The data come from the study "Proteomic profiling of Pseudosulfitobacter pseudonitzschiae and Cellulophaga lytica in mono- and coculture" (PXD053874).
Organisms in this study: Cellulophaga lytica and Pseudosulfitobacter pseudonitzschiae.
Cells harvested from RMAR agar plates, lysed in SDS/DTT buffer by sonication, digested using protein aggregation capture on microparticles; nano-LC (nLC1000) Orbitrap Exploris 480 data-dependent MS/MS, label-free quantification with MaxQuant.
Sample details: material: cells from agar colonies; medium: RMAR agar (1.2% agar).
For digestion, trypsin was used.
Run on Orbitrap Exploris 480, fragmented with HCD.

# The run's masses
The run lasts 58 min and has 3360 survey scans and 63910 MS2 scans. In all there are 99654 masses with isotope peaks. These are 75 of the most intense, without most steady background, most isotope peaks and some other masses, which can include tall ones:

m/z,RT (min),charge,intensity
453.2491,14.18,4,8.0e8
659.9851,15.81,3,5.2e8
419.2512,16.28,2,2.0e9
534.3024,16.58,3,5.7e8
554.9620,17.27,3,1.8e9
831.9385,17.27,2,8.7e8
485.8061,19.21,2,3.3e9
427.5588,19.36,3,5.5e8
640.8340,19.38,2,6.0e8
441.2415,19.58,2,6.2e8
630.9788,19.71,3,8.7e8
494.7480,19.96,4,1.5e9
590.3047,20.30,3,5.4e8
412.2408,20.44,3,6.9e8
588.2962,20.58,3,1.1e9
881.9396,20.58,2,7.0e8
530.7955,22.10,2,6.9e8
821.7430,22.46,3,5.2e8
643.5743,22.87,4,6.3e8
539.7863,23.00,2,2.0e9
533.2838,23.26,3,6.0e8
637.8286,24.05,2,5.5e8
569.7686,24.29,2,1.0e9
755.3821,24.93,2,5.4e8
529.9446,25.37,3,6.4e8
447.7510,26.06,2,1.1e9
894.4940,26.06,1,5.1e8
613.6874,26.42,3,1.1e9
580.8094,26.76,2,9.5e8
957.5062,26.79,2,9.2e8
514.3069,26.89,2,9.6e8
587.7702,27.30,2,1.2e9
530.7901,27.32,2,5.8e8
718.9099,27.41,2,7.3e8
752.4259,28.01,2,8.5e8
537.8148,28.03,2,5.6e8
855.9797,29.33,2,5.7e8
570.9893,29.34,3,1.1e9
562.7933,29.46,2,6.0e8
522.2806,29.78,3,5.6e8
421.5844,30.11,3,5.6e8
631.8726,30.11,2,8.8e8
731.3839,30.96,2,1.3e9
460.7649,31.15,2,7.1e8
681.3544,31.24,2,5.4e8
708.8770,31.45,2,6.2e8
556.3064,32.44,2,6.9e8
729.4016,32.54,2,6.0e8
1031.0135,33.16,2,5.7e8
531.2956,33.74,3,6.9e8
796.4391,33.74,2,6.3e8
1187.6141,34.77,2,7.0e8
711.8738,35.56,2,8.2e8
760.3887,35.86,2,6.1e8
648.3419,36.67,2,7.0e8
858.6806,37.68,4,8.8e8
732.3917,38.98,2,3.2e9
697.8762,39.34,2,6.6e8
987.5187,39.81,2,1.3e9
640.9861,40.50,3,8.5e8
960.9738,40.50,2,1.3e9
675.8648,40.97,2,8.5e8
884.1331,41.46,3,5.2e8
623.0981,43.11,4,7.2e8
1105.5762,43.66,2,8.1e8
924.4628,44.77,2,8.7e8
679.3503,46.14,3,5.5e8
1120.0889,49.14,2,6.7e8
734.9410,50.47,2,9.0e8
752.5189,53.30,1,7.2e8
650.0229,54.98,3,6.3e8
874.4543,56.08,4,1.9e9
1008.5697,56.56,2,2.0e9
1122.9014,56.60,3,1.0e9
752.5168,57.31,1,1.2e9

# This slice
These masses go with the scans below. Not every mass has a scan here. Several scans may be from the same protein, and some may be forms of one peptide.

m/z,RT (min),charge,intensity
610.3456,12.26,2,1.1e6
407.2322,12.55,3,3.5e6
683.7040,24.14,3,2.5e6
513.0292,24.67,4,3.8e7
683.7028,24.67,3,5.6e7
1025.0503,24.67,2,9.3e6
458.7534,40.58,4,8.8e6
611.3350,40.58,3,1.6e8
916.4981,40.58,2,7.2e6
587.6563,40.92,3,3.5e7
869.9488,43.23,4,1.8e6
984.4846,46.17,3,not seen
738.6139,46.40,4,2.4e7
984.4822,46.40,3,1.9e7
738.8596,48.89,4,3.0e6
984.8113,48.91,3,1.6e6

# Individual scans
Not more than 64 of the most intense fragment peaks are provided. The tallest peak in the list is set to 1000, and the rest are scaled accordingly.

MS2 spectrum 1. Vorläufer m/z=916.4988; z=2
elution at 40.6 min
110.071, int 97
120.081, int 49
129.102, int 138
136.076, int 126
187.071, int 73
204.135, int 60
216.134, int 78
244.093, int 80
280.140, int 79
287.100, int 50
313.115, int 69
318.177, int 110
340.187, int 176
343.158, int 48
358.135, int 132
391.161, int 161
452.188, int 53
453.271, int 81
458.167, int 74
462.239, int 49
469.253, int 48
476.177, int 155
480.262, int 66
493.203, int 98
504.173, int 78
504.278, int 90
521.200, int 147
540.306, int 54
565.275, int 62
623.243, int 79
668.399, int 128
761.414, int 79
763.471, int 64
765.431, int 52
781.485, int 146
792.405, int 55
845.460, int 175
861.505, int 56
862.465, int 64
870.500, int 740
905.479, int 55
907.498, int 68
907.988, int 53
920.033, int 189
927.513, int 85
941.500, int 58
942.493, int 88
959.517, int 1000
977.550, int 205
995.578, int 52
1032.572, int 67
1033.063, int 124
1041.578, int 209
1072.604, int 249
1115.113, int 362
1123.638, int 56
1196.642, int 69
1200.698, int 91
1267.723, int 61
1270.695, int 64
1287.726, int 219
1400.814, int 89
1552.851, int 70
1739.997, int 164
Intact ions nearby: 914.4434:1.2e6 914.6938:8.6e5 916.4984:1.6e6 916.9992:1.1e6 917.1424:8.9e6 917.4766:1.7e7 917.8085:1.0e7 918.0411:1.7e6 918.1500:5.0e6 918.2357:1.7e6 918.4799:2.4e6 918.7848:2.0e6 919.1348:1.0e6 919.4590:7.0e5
Proposed sequence: AAHGDINLITLLMGAHGK, probability 90%
From: 2OG-Fe(II) oxygenase (Celly_2923, F0RC76)
Fragment assignments: imm H = 110.071, y1-H2O+ = 129.102, y2+ = 204.135, b3+ = 280.140, b5+ = 452.188, y5+ = 469.253, b6+ = 565.275, b8+ = 792.405, y16++ = 845.460, b9+ = 905.479, p-H2O++ = 907.498, p-NH3++ = 907.988, y9+ = 927.513, y12+ = 1267.723, y15+ = 1552.851

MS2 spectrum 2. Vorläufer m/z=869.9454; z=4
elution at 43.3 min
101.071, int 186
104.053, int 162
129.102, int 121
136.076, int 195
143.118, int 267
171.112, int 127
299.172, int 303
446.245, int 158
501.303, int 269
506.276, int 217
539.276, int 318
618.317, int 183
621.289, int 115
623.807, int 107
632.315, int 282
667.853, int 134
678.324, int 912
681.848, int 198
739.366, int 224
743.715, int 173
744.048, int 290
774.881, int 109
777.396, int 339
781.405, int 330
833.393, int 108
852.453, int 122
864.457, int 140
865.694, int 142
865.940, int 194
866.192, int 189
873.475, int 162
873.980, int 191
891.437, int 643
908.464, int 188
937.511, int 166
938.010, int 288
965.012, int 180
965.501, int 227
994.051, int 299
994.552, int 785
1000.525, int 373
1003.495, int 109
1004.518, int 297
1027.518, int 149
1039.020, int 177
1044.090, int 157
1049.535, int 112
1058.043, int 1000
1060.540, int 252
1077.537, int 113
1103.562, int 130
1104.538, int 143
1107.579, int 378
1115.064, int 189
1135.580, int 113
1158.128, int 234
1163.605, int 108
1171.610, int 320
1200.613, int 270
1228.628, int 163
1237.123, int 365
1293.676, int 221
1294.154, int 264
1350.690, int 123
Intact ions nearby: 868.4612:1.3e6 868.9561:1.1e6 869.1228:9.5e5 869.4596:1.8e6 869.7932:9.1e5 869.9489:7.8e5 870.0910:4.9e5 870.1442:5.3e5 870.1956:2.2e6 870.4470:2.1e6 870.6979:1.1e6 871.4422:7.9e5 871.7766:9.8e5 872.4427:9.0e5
Proposed sequence: GLQVKNHNGEWVDAIARPDQLMINVGDMLSR, probability 99%
From: 2OG-Fe(II) oxygenase (Celly_2923, F0RC76)
Fragment assignments: imm Q = 101.071, imm M = 104.053, a2+ = 143.118, b2+ = 171.112, b3+ = 299.172, b8++ = 446.245, y4+ = 506.276, b10++ = 539.276, b11-NH3++ = 623.807, b11++ = 632.315, y6+ = 678.324, b12++ = 681.848, b13++ = 739.366, b20+++ = 743.715, b20+++ 13C = 744.048, b14++ = 774.881, y7+ = 777.396, b21+++ = 781.405, p-NH3++++ = 865.694, p-NH3++++ 13C = 865.940, p-NH3++++ 13C2 = 866.192, b8-H2O+ = 873.475, y8+ = 891.437, y16++ = 908.464, y17++ = 965.012, y18++ = 1000.525, y9+ = 1004.518, y19-NH3++ = 1049.535, y19++ = 1058.043, b10+ = 1077.537, y20++ = 1107.579, b20++ = 1115.064, b21++ = 1171.610, y21++ = 1200.613, b22-NH3++ = 1228.628, b22++ = 1237.123, b23++ = 1293.676, b24++ = 1350.690

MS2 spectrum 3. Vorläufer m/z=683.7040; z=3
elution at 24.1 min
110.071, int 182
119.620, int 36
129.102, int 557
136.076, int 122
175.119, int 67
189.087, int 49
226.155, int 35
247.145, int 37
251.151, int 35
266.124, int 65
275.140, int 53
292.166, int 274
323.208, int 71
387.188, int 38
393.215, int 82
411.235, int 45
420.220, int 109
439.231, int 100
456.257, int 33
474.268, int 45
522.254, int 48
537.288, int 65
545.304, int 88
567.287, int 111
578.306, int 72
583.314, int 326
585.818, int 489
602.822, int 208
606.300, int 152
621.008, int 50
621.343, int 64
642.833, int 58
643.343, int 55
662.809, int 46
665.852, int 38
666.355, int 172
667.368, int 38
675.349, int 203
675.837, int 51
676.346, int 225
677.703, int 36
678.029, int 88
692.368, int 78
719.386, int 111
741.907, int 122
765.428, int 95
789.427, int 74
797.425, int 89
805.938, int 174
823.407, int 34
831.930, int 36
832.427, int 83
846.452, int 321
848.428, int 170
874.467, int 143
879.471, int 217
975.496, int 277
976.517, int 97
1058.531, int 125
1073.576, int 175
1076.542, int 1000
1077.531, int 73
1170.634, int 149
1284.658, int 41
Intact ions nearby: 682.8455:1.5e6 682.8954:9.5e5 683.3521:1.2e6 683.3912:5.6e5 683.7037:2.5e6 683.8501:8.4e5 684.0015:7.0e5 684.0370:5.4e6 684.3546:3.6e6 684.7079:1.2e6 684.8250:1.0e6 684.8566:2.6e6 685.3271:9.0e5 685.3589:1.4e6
Proposed sequence: STIHQVVNPPKELWGTSR, probability 99%
From: 2OG-Fe(II) oxygenase (Celly_2923, F0RC76)
Fragment assignments: imm H = 110.071, y1+ = 175.119, b2+ = 189.087, internal-PK = 226.155, internal-IH = 251.151, internal-HQ = 266.124, b5-H2O++ = 275.140, internal-PPK = 323.208, a4+ = 411.235, y4+ = 420.220, b4+ = 439.231, b10++ = 537.288, b5+ = 567.287, y15+++ = 583.314, y10++ = 585.818, y5+ = 606.300, y16+++ = 621.008, y16+++ 13C = 621.343, y11++ = 642.833, b12++ = 665.852, b6+ = 666.355, p-H2O+++ = 677.703, p-NH3+++ = 678.029, y12++ = 692.368, y6+ = 719.386, y13++ = 741.907, b7+ = 765.428, y14-NH3++ = 797.425, y14++ = 805.938, y7+ = 848.428, y15++ = 874.467, b8+ = 879.471, b9+ = 976.517, b10+ = 1073.576, y10+ = 1170.634, y11+ = 1284.658
Probable co-eluting peptide: YKTEGIMAAVER, 2+, precursor 684.35. Ions: b2+ = 292.166, b3+ = 393.215, y4+ = 474.268, b4+ = 522.254, y5+ = 545.304, y6+ = 676.346, y7+ = 789.427, b7+ = 823.407, y8+ = 846.452, y9+ = 975.496, y10+ = 1076.542

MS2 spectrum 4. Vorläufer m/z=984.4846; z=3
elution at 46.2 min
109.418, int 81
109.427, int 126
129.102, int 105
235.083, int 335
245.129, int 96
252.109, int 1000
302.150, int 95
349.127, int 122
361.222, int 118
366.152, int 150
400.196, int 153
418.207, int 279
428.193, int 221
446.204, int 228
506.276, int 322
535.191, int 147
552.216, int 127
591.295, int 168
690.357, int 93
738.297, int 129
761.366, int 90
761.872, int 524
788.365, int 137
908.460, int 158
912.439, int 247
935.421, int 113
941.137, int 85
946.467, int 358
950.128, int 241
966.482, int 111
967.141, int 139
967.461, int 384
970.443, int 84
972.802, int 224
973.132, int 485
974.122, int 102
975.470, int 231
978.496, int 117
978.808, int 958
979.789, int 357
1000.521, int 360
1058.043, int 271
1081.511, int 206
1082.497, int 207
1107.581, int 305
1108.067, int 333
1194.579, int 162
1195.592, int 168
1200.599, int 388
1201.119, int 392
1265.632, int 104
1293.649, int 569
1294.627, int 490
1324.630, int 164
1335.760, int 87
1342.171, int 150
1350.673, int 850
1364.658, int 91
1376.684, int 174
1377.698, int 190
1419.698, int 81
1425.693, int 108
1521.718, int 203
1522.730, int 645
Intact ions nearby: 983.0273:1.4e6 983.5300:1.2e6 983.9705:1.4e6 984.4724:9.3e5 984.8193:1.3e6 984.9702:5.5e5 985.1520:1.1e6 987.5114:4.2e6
Against scan 2, this peptide measures about 525.32 Da lighter. The peaks in common include that scan's y4+, y16++, y18++, y19++, y20++ and y21++. Moved by the same mass: that scan's b10+ to 552.216 (b5+ here).
Proposed sequence: NHNGEWVDAIARPDQLMINVGDMLSR, probability 90%
From: 2OG-Fe(II) oxygenase (Celly_2923, F0RC76)
Fragment assignments: b2-NH3+ = 235.083, y2-NH3+ = 245.129, b2+ = 252.109, y5-H2O++ = 302.150, b3-NH3+ = 349.127, b3+ = 366.152, y4+ = 506.276, b5-NH3+ = 535.191, b5+ = 552.216, b6+ = 738.297, b14++ = 788.365, y16++ = 908.460, y25+++ = 946.467, p-NH3+++ = 978.808, y18++ = 1000.521, y19++ = 1058.043, y20++ = 1107.581, y21++ = 1200.599, y23++ = 1293.649, y24-NH3++ = 1342.171, y24++ = 1350.673, y12+ = 1376.684, y12+ 13C = 1377.698

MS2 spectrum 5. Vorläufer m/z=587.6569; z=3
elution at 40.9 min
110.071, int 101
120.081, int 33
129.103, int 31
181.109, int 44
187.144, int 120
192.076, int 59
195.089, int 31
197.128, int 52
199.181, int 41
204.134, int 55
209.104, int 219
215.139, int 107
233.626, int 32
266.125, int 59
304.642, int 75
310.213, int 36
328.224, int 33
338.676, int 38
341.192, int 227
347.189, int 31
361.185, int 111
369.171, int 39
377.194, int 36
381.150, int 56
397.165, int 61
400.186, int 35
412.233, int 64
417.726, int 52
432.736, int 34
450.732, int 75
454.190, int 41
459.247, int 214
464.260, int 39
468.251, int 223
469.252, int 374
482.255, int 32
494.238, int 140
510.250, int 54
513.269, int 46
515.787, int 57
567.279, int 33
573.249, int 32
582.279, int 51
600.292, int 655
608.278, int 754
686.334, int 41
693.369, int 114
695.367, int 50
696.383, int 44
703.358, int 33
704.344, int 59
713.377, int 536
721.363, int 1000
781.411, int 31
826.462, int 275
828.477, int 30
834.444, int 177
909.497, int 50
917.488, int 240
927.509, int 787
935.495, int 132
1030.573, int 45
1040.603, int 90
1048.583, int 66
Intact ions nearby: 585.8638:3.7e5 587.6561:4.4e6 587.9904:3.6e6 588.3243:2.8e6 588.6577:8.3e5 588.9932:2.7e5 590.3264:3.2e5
Relative to scan 1, this peptide measures about 71.03 Da lighter. The peaks in common include that scan's y2+, y5+ and y9+. Shifted by that mass: that scan's b3+ to 209.104 (b2+ here), b5+ to 381.150 (b4+ here), b6+ to 494.238 (b5+ here), b8+ to 721.363 (b7+ here), b9+ to 834.444 (b8+ here).
Proposed sequence: AHGDINLITLLMGAHGK, probability 99%
From: 2OG-Fe(II) oxygenase (Celly_2923, F0RC76)
Fragment assignments: imm H = 110.071, y1-H2O+ = 129.103, a2+ = 181.109, internal-IT-CO = 187.144, internal-HG = 195.089, internal-IT-H2O = 197.128, y2+ = 204.134, b2+ = 209.104, internal-IT = 215.139, b3+ = 266.125, b6++ = 304.642, internal-LIT-H2O = 310.213, internal-LIT = 328.224, y3+ = 341.192, b7++ = 361.185, b4+ = 381.150, internal-MGAH = 397.165, internal-GDIN = 400.186, y4+ = 412.233, b8++ = 417.726, b9-H2O++ = 459.247, y9++ = 464.260, b9++ = 468.251, y5+ = 469.252, b5+ = 494.238, b10-H2O++ = 515.787, y6+ = 600.292, b6+ = 608.278, a7+ = 693.369, b7-H2O+ = 703.358, b7-NH3+ = 704.344, y7+ = 713.377, b7+ = 721.363, y8+ = 826.462, b8+ = 834.444, y9-H2O+ = 909.497, b9-H2O+ = 917.488, y9+ = 927.509, b9+ = 935.495, b10-H2O+ = 1030.573, y10+ = 1040.603, b10+ = 1048.583

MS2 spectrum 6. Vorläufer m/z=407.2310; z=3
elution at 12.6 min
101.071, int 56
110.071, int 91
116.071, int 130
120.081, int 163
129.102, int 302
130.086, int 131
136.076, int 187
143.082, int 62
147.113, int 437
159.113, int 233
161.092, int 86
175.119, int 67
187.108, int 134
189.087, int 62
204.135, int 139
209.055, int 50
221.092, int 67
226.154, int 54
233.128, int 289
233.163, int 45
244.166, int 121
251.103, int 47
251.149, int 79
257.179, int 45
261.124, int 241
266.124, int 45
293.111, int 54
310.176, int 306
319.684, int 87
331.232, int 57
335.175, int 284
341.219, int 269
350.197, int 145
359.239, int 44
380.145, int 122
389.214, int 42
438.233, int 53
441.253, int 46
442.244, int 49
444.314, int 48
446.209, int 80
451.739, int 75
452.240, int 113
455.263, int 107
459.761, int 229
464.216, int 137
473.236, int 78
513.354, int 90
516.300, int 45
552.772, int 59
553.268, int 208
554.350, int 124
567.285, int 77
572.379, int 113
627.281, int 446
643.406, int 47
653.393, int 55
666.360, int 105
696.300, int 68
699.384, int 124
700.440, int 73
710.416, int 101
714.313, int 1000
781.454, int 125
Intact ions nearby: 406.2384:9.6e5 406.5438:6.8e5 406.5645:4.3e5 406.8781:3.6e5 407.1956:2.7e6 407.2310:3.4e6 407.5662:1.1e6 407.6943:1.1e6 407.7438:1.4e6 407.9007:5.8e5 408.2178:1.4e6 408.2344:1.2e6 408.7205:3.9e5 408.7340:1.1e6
Against scan 3, the neutral mass is about 829.42 Da lighter. Shared peaks include scan 3's b2+, b5+ and b6+. Shifted by that mass, divided by the ion's charge: that scan's y10+ to 341.219 (y3+ here), y15++ to 459.761 (y8++ here).
Proposed sequence: STIHQVVNPPK, probability 99%
From: 2OG-Fe(II) oxygenase (Celly_2923, F0RC76)
Fragment assignments: imm Q = 101.071, imm H = 110.071, y1-H2O+ = 129.102, y1-NH3+ = 130.086, y1+ = 147.113, a2+ = 161.092, b2+ = 189.087, y2-H2O+ = 226.154, y2+ = 244.166, y3+ = 341.219, y4-NH3+ = 438.233, y4+ = 455.263, y8++ = 459.761, y9++ = 516.300, b5+ = 567.285, y6+ = 653.393, b6+ = 666.360, y7+ = 781.454

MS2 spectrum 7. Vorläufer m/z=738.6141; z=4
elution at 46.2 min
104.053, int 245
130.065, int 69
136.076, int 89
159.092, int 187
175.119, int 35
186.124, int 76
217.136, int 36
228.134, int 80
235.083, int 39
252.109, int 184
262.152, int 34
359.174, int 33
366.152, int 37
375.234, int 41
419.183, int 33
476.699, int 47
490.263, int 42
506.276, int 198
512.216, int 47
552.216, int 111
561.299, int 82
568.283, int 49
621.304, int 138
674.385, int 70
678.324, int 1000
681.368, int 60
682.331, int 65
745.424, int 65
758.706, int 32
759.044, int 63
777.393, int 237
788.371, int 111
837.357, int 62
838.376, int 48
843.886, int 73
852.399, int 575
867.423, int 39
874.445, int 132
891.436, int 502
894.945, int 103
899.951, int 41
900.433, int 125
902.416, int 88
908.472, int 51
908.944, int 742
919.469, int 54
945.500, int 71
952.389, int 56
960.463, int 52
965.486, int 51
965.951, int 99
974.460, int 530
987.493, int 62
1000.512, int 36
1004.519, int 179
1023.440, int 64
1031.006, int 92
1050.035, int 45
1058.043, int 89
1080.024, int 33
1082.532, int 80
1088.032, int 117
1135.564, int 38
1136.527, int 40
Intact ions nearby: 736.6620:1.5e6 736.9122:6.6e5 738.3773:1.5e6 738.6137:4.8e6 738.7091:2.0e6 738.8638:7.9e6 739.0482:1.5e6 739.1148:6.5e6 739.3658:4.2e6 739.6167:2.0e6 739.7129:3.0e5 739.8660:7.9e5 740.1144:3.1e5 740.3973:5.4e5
The same neutral mass as scan 4, at another charge and at about the same time. Recurring here: scan 4's b2+, b3+, b5+, b14++, y4+, y16++, y18++ and y19++.
Proposed sequence: NHNGEWVDAIARPDQLMINVGDMLSR, probability 99%
From: 2OG-Fe(II) oxygenase (Celly_2923, F0RC76)
Fragment assignments: imm M = 104.053, imm W = 159.092, y1+ = 175.119, internal-IN = 228.134, b2-NH3+ = 235.083, b2+ = 252.109, y2+ = 262.152, internal-MIN = 359.174, b3+ = 366.152, y3+ = 375.234, b7++ = 419.183, b8++ = 476.699, y4+ = 506.276, b9++ = 512.216, b5+ = 552.216, y10++ = 568.283, y5+ = 621.304, y6+ = 678.324, b12++ = 682.331, b20+++ = 758.706, b20+++ 13C = 759.044, y7+ = 777.393, b14++ = 788.371, b7+ = 837.357, b15-NH3++ = 843.886, b15++ = 852.399, y8+ = 891.436, b16-NH3++ = 900.433, y16++ = 908.472, b16++ = 908.944, b8+ = 952.389, b17-NH3++ = 965.951, b17++ = 974.460, y9-NH3+ = 987.493, y18++ = 1000.512, y9+ = 1004.519, b9+ = 1023.440, b18++ = 1031.006, y19++ = 1058.043, b19++ = 1088.032, y10+ = 1135.564, b10+ = 1136.527

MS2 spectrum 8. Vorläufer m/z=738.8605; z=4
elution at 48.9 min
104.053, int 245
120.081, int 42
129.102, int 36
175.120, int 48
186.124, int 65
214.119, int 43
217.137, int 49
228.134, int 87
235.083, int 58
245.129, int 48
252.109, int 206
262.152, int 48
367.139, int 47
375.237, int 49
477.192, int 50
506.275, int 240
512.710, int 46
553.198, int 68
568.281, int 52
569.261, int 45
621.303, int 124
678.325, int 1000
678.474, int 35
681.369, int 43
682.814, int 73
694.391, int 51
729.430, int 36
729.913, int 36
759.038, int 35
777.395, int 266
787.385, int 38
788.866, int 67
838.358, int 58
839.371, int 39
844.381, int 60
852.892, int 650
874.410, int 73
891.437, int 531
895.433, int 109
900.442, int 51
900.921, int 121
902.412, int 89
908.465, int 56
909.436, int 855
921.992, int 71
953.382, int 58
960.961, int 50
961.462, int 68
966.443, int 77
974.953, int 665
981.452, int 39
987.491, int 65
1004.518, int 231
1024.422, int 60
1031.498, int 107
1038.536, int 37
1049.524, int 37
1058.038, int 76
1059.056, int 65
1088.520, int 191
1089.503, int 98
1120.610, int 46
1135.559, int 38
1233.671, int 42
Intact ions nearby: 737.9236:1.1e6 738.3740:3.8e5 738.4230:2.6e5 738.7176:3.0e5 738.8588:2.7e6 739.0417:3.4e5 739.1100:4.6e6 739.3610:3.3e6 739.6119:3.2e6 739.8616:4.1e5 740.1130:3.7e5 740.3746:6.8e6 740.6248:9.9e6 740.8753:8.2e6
Relative to scan 4, the neutral mass is about 0.98 Da heavier. The peaks in common include scan 4's b2+, y4+, y16++ and y19++. Moved by the same mass, divided by the ion's charge: scan 4's b3+ to 367.139, b5+ to 553.198, b14++ to 788.866.
Proposed sequence: NHN(deam)GEWVDAIARPDQLMINVGDMLSR, probability 99%
From: 2OG-Fe(II) oxygenase (Celly_2923, F0RC76)
Fragment assignments: imm M = 104.053, y1+ = 175.120, internal-NV-CO = 186.124, internal-NV = 214.119, internal-IN = 228.134, b2-NH3+ = 235.083, y2-NH3+ = 245.129, b2+ = 252.109, y2+ = 262.152, b3+ = 367.139, y3+ = 375.237, b8++ = 477.192, y4+ = 506.275, b9++ = 512.710, b5+ = 553.198, y10++ = 568.281, b10++ = 569.261, y5+ = 621.303, y6+ = 678.325, b12++ = 682.814, b20+++ = 759.038, y7+ = 777.395, b14++ = 788.866, b7+ = 838.358, b15-NH3++ = 844.381, b15++ = 852.892, y8-NH3+ = 874.410, y8+ = 891.437, b16-NH3++ = 900.921, y16++ = 908.465, b16++ = 909.436, b8+ = 953.382, b17-NH3++ = 966.443, b17++ = 974.953, y9-NH3+ = 987.491, y9+ = 1004.518, b9+ = 1024.422, b18++ = 1031.498, y19-NH3++ = 1049.524, y19++ = 1058.038, b19++ = 1088.520, y10+ = 1135.559

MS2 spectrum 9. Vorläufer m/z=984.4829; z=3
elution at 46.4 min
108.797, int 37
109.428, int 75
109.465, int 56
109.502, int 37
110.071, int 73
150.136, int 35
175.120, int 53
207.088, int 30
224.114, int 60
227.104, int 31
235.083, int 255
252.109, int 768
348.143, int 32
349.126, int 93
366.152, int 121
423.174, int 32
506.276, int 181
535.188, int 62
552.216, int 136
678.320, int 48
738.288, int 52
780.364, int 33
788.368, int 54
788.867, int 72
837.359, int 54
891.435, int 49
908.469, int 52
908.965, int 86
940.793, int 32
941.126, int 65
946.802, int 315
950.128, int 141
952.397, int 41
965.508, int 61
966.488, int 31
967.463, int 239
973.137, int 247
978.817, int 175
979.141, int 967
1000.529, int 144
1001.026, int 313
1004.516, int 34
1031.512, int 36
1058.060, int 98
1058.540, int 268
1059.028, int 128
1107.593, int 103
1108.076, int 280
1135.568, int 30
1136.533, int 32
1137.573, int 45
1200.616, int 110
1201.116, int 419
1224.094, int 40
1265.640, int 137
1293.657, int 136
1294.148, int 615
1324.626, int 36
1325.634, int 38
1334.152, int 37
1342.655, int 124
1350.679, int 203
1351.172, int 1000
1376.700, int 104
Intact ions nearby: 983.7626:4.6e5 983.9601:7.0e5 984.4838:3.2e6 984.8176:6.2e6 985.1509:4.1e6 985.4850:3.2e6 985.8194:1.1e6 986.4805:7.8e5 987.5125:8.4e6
The same neutral mass as scan 7, in a different charge state and at about the same time. Shared peaks include scan 7's y1+, y4+, y6+, y8+, y9+, y10+, y16++ and y18++.
Proposed sequence: NHNGEWVDAIARPDQLMINVGDMLSR, probability 99%
From: 2OG-Fe(II) oxygenase (Celly_2923, F0RC76)
Fragment assignments: imm H = 110.071, y1+ = 175.120, a2+ = 224.114, b2-NH3+ = 235.083, b2+ = 252.109, b3-H2O+ = 348.143, b3-NH3+ = 349.126, b3+ = 366.152, b4+ = 423.174, y4+ = 506.276, b5-NH3+ = 535.188, b5+ = 552.216, y6+ = 678.320, b6+ = 738.288, b14++ = 788.368, b14++ 13C = 788.867, b7+ = 837.359, y8+ = 891.435, y16++ = 908.469, y16++ 13C = 908.965, b8+ = 952.397, p-NH3+++ = 978.817, y18++ = 1000.529, y18++ 13C = 1001.026, y9+ = 1004.516, y20++ = 1107.593, y10+ = 1135.568, b10+ = 1136.533, b20++ = 1137.573, y21++ = 1200.616, y23++ = 1293.657, y24++ = 1350.679, y12+ = 1376.700

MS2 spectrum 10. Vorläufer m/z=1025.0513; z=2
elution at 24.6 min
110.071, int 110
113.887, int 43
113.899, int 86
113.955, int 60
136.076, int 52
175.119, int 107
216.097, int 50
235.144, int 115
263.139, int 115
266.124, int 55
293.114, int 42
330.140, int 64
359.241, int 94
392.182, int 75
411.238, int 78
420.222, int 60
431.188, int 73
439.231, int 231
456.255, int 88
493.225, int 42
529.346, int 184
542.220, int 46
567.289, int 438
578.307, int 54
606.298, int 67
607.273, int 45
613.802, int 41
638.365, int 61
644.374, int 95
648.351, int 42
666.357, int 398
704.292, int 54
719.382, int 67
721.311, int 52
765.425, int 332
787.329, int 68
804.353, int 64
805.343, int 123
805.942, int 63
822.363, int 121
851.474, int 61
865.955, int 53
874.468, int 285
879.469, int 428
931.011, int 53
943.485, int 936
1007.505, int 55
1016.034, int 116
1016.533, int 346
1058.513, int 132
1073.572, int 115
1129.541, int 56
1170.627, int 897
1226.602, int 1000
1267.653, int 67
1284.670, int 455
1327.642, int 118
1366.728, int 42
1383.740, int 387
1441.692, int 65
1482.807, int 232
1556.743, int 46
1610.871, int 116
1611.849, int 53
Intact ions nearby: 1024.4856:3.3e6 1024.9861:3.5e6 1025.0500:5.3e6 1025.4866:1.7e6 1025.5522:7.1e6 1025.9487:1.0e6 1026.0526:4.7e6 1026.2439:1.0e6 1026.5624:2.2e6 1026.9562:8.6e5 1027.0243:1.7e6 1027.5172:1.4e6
Same neutral mass as scan 3, at another charge. The peaks in common include that scan's y1+, y4+, y5+, y6+, y10+, y11+, y14++ and y15++.
Proposed sequence: STIHQVVNPPKELWGTSR, probability 99%
From: 2OG-Fe(II) oxygenase (Celly_2923, F0RC76)
Fragment assignments: imm H = 110.071, y1+ = 175.119, internal-HQ = 266.124, a4+ = 411.238, y4+ = 420.222, b4+ = 439.231, b5+ = 567.289, y5+ = 606.298, a6+ = 638.365, b6-H2O+ = 648.351, b6+ = 666.357, y6+ = 719.382, b7+ = 765.425, y14++ = 805.942, a8+ = 851.474, y15-NH3++ = 865.955, y15++ = 874.468, b8+ = 879.469, y16++ = 931.011, p-H2O++ = 1016.034, p-NH3++ = 1016.533, b10+ = 1073.572, y10+ = 1170.627, y11-NH3+ = 1267.653, y11+ = 1284.670, y12+ = 1383.740, y13+ = 1482.807, y14+ = 1610.871

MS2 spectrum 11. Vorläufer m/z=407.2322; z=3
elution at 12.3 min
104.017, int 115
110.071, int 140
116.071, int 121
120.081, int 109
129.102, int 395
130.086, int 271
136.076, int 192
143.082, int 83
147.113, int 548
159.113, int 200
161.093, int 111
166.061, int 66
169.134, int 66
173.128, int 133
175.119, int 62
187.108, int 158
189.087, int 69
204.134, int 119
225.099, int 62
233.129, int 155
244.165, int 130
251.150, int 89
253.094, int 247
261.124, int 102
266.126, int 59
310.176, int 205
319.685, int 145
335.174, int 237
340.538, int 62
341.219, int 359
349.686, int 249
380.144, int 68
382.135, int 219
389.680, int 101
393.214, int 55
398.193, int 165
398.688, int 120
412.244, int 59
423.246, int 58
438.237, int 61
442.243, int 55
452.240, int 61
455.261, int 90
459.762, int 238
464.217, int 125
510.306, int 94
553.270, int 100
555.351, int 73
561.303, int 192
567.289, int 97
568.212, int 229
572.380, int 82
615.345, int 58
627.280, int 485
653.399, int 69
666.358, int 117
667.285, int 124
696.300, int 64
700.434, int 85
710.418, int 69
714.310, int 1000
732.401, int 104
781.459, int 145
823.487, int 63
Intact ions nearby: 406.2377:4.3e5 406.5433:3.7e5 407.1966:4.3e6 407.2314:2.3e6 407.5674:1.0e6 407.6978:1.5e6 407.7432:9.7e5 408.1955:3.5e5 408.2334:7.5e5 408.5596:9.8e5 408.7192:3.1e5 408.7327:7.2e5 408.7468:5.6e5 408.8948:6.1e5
The same precursor as scan 6 and at about the same time. Recurring here: that scan's b6+, y1+, y2+, y3+, y4+, y6+, y7+ and y8++.
Proposed sequence: STIHQVVNPPK, probability 99%
From: 2OG-Fe(II) oxygenase (Celly_2923, F0RC76)
Fragment assignments: imm H = 110.071, y1-H2O+ = 129.102, y1-NH3+ = 130.086, y1+ = 147.113, a2+ = 161.093, b2+ = 189.087, y2+ = 244.165, y3+ = 341.219, y4-NH3+ = 438.237, y4+ = 455.261, y8++ = 459.762, b5+ = 567.289, y6+ = 653.399, b6+ = 666.358, y7+ = 781.459

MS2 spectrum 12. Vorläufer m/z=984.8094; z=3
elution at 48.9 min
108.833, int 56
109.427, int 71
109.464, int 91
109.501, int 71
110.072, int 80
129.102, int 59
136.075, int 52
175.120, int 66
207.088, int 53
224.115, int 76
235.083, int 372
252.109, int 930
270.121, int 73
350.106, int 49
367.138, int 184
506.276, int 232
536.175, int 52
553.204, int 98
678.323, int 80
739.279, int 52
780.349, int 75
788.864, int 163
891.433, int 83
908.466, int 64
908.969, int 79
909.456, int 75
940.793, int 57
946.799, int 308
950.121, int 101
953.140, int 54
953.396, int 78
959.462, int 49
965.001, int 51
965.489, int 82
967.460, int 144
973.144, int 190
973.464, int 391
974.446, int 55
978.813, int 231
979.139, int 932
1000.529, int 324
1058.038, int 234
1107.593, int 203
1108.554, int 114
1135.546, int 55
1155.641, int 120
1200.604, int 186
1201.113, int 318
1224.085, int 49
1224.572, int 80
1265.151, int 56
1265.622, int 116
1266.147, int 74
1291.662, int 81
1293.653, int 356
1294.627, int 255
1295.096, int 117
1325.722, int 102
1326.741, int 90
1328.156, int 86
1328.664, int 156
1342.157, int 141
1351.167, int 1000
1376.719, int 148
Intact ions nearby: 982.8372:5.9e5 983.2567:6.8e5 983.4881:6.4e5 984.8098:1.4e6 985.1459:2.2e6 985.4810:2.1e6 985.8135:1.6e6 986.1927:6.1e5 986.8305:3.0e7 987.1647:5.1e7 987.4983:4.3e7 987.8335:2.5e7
The same neutral mass as scan 8, at another charge and at about the same time. Recurring here: scan 8's b14++, y1+, y4+, y6+, y8+, y10+, y16++ and y19++.
Proposed sequence: NHN(deam)GEWVDAIARPDQLMINVGDMLSR, probability 99%
From: 2OG-Fe(II) oxygenase (Celly_2923, F0RC76)
Fragment assignments: imm H = 110.072, y1+ = 175.120, a2+ = 224.115, b2-NH3+ = 235.083, b2+ = 252.109, b3-NH3+ = 350.106, b3+ = 367.138, y4+ = 506.276, b5-NH3+ = 536.175, b5+ = 553.204, y6+ = 678.323, b6+ = 739.279, b14-NH3++ = 780.349, b14++ = 788.864, y8+ = 891.433, y16++ = 908.466, y16++ 13C = 908.969, y25+++ = 946.799, y17++ = 965.001, p-H2O+++ = 978.813, p-NH3+++ = 979.139, y18++ = 1000.529, y19++ = 1058.038, y20++ = 1107.593, y10+ = 1135.546, y21++ = 1200.604, y21++ 13C = 1201.113, b22++ = 1224.085, y22++ = 1265.151, y23++ = 1293.653, y24-H2O++ = 1342.157, y24++ = 1351.167, y12+ = 1376.719

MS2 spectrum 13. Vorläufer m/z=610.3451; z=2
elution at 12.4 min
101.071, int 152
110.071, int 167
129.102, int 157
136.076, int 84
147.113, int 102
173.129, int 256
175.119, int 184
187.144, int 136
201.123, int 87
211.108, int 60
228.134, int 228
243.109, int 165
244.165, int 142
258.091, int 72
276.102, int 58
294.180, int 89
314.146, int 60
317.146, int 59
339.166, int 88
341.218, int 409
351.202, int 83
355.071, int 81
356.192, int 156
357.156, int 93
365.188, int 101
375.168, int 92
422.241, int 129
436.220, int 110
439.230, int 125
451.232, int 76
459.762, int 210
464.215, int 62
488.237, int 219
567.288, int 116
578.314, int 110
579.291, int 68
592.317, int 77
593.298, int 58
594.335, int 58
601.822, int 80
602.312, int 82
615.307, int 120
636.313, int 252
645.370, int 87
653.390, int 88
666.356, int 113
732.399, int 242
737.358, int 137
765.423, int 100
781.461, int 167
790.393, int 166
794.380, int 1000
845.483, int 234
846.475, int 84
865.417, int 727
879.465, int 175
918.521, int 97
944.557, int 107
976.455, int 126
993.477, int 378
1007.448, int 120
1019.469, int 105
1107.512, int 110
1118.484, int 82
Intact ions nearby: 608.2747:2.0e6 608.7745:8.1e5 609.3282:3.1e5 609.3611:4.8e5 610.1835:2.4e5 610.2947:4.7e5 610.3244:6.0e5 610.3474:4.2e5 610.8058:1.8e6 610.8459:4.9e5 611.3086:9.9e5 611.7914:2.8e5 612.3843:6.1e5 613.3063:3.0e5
Same neutral mass as scan 11, at another charge and at about the same time. The peaks in common include that scan's b5+, b6+, y1+, y2+, y3+, y6+, y7+ and y8++.
Proposed sequence: STIHQVVNPPK, probability 99%
From: 2OG-Fe(II) oxygenase (Celly_2923, F0RC76)
Fragment assignments: imm Q = 101.071, imm H = 110.071, y1-H2O+ = 129.102, y1+ = 147.113, y2+ = 244.165, y3+ = 341.218, b4+ = 439.230, y8++ = 459.762, b5+ = 567.288, y6+ = 653.390, b6+ = 666.356, b7+ = 765.423, y7+ = 781.461, b8+ = 879.465, y8+ = 918.521
Probable co-eluting peptide: INQAGTGQFER, 2+, precursor 610.80. Ions: y1+ = 175.119, b2+ = 228.134, b3+ = 356.192, y3+ = 451.232, y4+ = 579.291, y5+ = 636.313, y6+ = 737.358, y7+ = 794.380, y8+ = 865.417, y9+ = 993.477, y10+ = 1107.512

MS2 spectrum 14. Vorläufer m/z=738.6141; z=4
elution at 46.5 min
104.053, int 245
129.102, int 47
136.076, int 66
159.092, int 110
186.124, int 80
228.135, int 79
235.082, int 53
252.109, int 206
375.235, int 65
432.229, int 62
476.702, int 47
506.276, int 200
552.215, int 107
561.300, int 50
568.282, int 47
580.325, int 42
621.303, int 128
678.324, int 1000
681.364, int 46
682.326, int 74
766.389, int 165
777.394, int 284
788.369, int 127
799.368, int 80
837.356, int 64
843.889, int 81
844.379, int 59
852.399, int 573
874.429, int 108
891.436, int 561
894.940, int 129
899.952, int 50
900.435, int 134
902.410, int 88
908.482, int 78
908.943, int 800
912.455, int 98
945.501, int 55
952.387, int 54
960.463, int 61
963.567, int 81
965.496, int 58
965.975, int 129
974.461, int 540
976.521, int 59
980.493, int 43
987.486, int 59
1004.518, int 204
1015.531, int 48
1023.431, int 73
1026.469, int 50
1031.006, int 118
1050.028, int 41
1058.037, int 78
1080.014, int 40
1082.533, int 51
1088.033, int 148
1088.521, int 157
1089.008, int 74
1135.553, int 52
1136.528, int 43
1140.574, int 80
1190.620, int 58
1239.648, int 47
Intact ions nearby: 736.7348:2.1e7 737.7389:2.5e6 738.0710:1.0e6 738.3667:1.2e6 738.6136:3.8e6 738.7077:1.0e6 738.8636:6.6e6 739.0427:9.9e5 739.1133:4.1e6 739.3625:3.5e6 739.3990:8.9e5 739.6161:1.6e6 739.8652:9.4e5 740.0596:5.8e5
The same precursor as scan 7 and at about the same time. Shared peaks include that scan's y5+, y6+, y7+, y8+, y9+, y10+, y10++ and y19++.
Proposed sequence: NHNGEWVDAIARPDQLMINVGDMLSR, probability 99%
From: 2OG-Fe(II) oxygenase (Celly_2923, F0RC76)
Fragment assignments: imm M = 104.053, imm W = 159.092, internal-IN = 228.135, b2-NH3+ = 235.082, b2+ = 252.109, y3+ = 375.235, b8++ = 476.702, y4+ = 506.276, b5+ = 552.215, y10++ = 568.282, y5+ = 621.303, y6+ = 678.324, b12++ = 682.326, y7+ = 777.394, b14++ = 788.369, b7+ = 837.356, b15-NH3++ = 843.889, b15++ = 852.399, y8+ = 891.436, b16-NH3++ = 900.435, b16++ = 908.943, b8+ = 952.387, b17++ = 974.461, y9-NH3+ = 987.486, y9+ = 1004.518, b9+ = 1023.431, b18++ = 1031.006, y19++ = 1058.037, b19++ = 1088.033, y10+ = 1135.553, b10+ = 1136.528

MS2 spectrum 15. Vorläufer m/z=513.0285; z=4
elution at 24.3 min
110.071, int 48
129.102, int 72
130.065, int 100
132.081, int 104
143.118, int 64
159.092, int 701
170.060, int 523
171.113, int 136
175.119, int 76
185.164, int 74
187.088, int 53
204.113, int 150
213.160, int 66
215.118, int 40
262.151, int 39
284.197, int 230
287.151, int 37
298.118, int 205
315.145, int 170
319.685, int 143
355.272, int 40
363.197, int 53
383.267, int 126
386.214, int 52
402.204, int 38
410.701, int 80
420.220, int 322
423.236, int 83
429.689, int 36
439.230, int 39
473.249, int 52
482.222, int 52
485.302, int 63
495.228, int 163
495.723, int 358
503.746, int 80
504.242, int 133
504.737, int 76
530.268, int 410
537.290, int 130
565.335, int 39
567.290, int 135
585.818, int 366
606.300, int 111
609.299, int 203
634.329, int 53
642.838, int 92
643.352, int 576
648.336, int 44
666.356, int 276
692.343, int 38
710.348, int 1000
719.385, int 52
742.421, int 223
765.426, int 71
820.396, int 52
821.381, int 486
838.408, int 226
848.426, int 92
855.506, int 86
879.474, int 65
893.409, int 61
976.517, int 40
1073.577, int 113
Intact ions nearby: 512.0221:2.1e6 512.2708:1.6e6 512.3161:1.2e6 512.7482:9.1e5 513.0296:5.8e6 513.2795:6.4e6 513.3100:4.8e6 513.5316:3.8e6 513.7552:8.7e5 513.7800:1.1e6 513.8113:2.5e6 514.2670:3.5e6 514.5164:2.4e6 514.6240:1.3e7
Same neutral mass as scan 10, in a different charge state and at about the same time. Shared peaks include scan 10's b6+, b7+, b8+, b10+, y1+, y4+, y5+ and y6+.
Proposed sequence: STIHQVVNPPKELWGTSR, probability 99%
From: 2OG-Fe(II) oxygenase (Celly_2923, F0RC76)
Fragment assignments: imm H = 110.071, imm W = 159.092, y1+ = 175.119, y2+ = 262.151, y3+ = 363.197, y4+ = 420.220, b4+ = 439.230, b10++ = 537.290, internal-PPKEL = 565.335, b5+ = 567.290, y10++ = 585.818, y5+ = 606.300, y11-NH3++ = 634.329, y11++ = 642.838, b6+ = 666.356, y6+ = 719.385, b7+ = 765.426, y7+ = 848.426, b8+ = 879.474, b9+ = 976.517, b10+ = 1073.577
Probable co-eluting peptide: AVLVIGSPGGR, 2+, precursor 513.31. Ions: b2+ = 171.113, b3+ = 284.197, b4+ = 383.267, y4+ = 386.214, y5+ = 473.249, y6+ = 530.268, y7+ = 643.352, y8+ = 742.421, y9+ = 855.506

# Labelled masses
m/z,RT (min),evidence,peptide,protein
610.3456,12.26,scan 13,STIHQVVNPPK,2OG-Fe(II) oxygenase (F0RC76)
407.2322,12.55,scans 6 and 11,STIHQVVNPPK,2OG-Fe(II) oxygenase (F0RC76)
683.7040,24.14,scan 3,STIHQVVNPPKELWGTSR,2OG-Fe(II) oxygenase (F0RC76)
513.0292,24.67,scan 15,STIHQVVNPPKELWGTSR,2OG-Fe(II) oxygenase (F0RC76)
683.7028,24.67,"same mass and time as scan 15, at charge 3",STIHQVVNPPKELWGTSR,2OG-Fe(II) oxygenase (F0RC76)
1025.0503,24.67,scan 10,STIHQVVNPPKELWGTSR,2OG-Fe(II) oxygenase (F0RC76)
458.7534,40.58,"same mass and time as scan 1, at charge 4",AAHGDINLITLLMGAHGK,2OG-Fe(II) oxygenase (F0RC76)
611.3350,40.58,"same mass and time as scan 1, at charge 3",AAHGDINLITLLMGAHGK,2OG-Fe(II) oxygenase (F0RC76)
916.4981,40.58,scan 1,AAHGDINLITLLMGAHGK,2OG-Fe(II) oxygenase (F0RC76)
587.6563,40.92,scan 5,AHGDINLITLLMGAHGK,2OG-Fe(II) oxygenase (F0RC76)
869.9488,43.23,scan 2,GLQVKNHNGEWVDAIARPDQLMINVGDMLSR,2OG-Fe(II) oxygenase (F0RC76)
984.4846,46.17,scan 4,NHNGEWVDAIARPDQLMINVGDMLSR,2OG-Fe(II) oxygenase (F0RC76)
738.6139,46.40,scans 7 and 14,NHNGEWVDAIARPDQLMINVGDMLSR,2OG-Fe(II) oxygenase (F0RC76)
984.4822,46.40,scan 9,NHNGEWVDAIARPDQLMINVGDMLSR,2OG-Fe(II) oxygenase (F0RC76)
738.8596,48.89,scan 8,NHN(deam)GEWVDAIARPDQLMINVGDMLSR,2OG-Fe(II) oxygenase (F0RC76)
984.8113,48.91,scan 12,NHN(deam)GEWVDAIARPDQLMINVGDMLSR,2OG-Fe(II) oxygenase (F0RC76)

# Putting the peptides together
- Scans 1, 2, 3, 4, 5, 6, 7, 8, 9, 10, 11, 12, 13, 14 and 15: 6 peptides of 2OG-Fe(II) oxygenase (Celly_2923, F0RC76). These scans cover residues 192-240 and 248-265 of its 316 residues.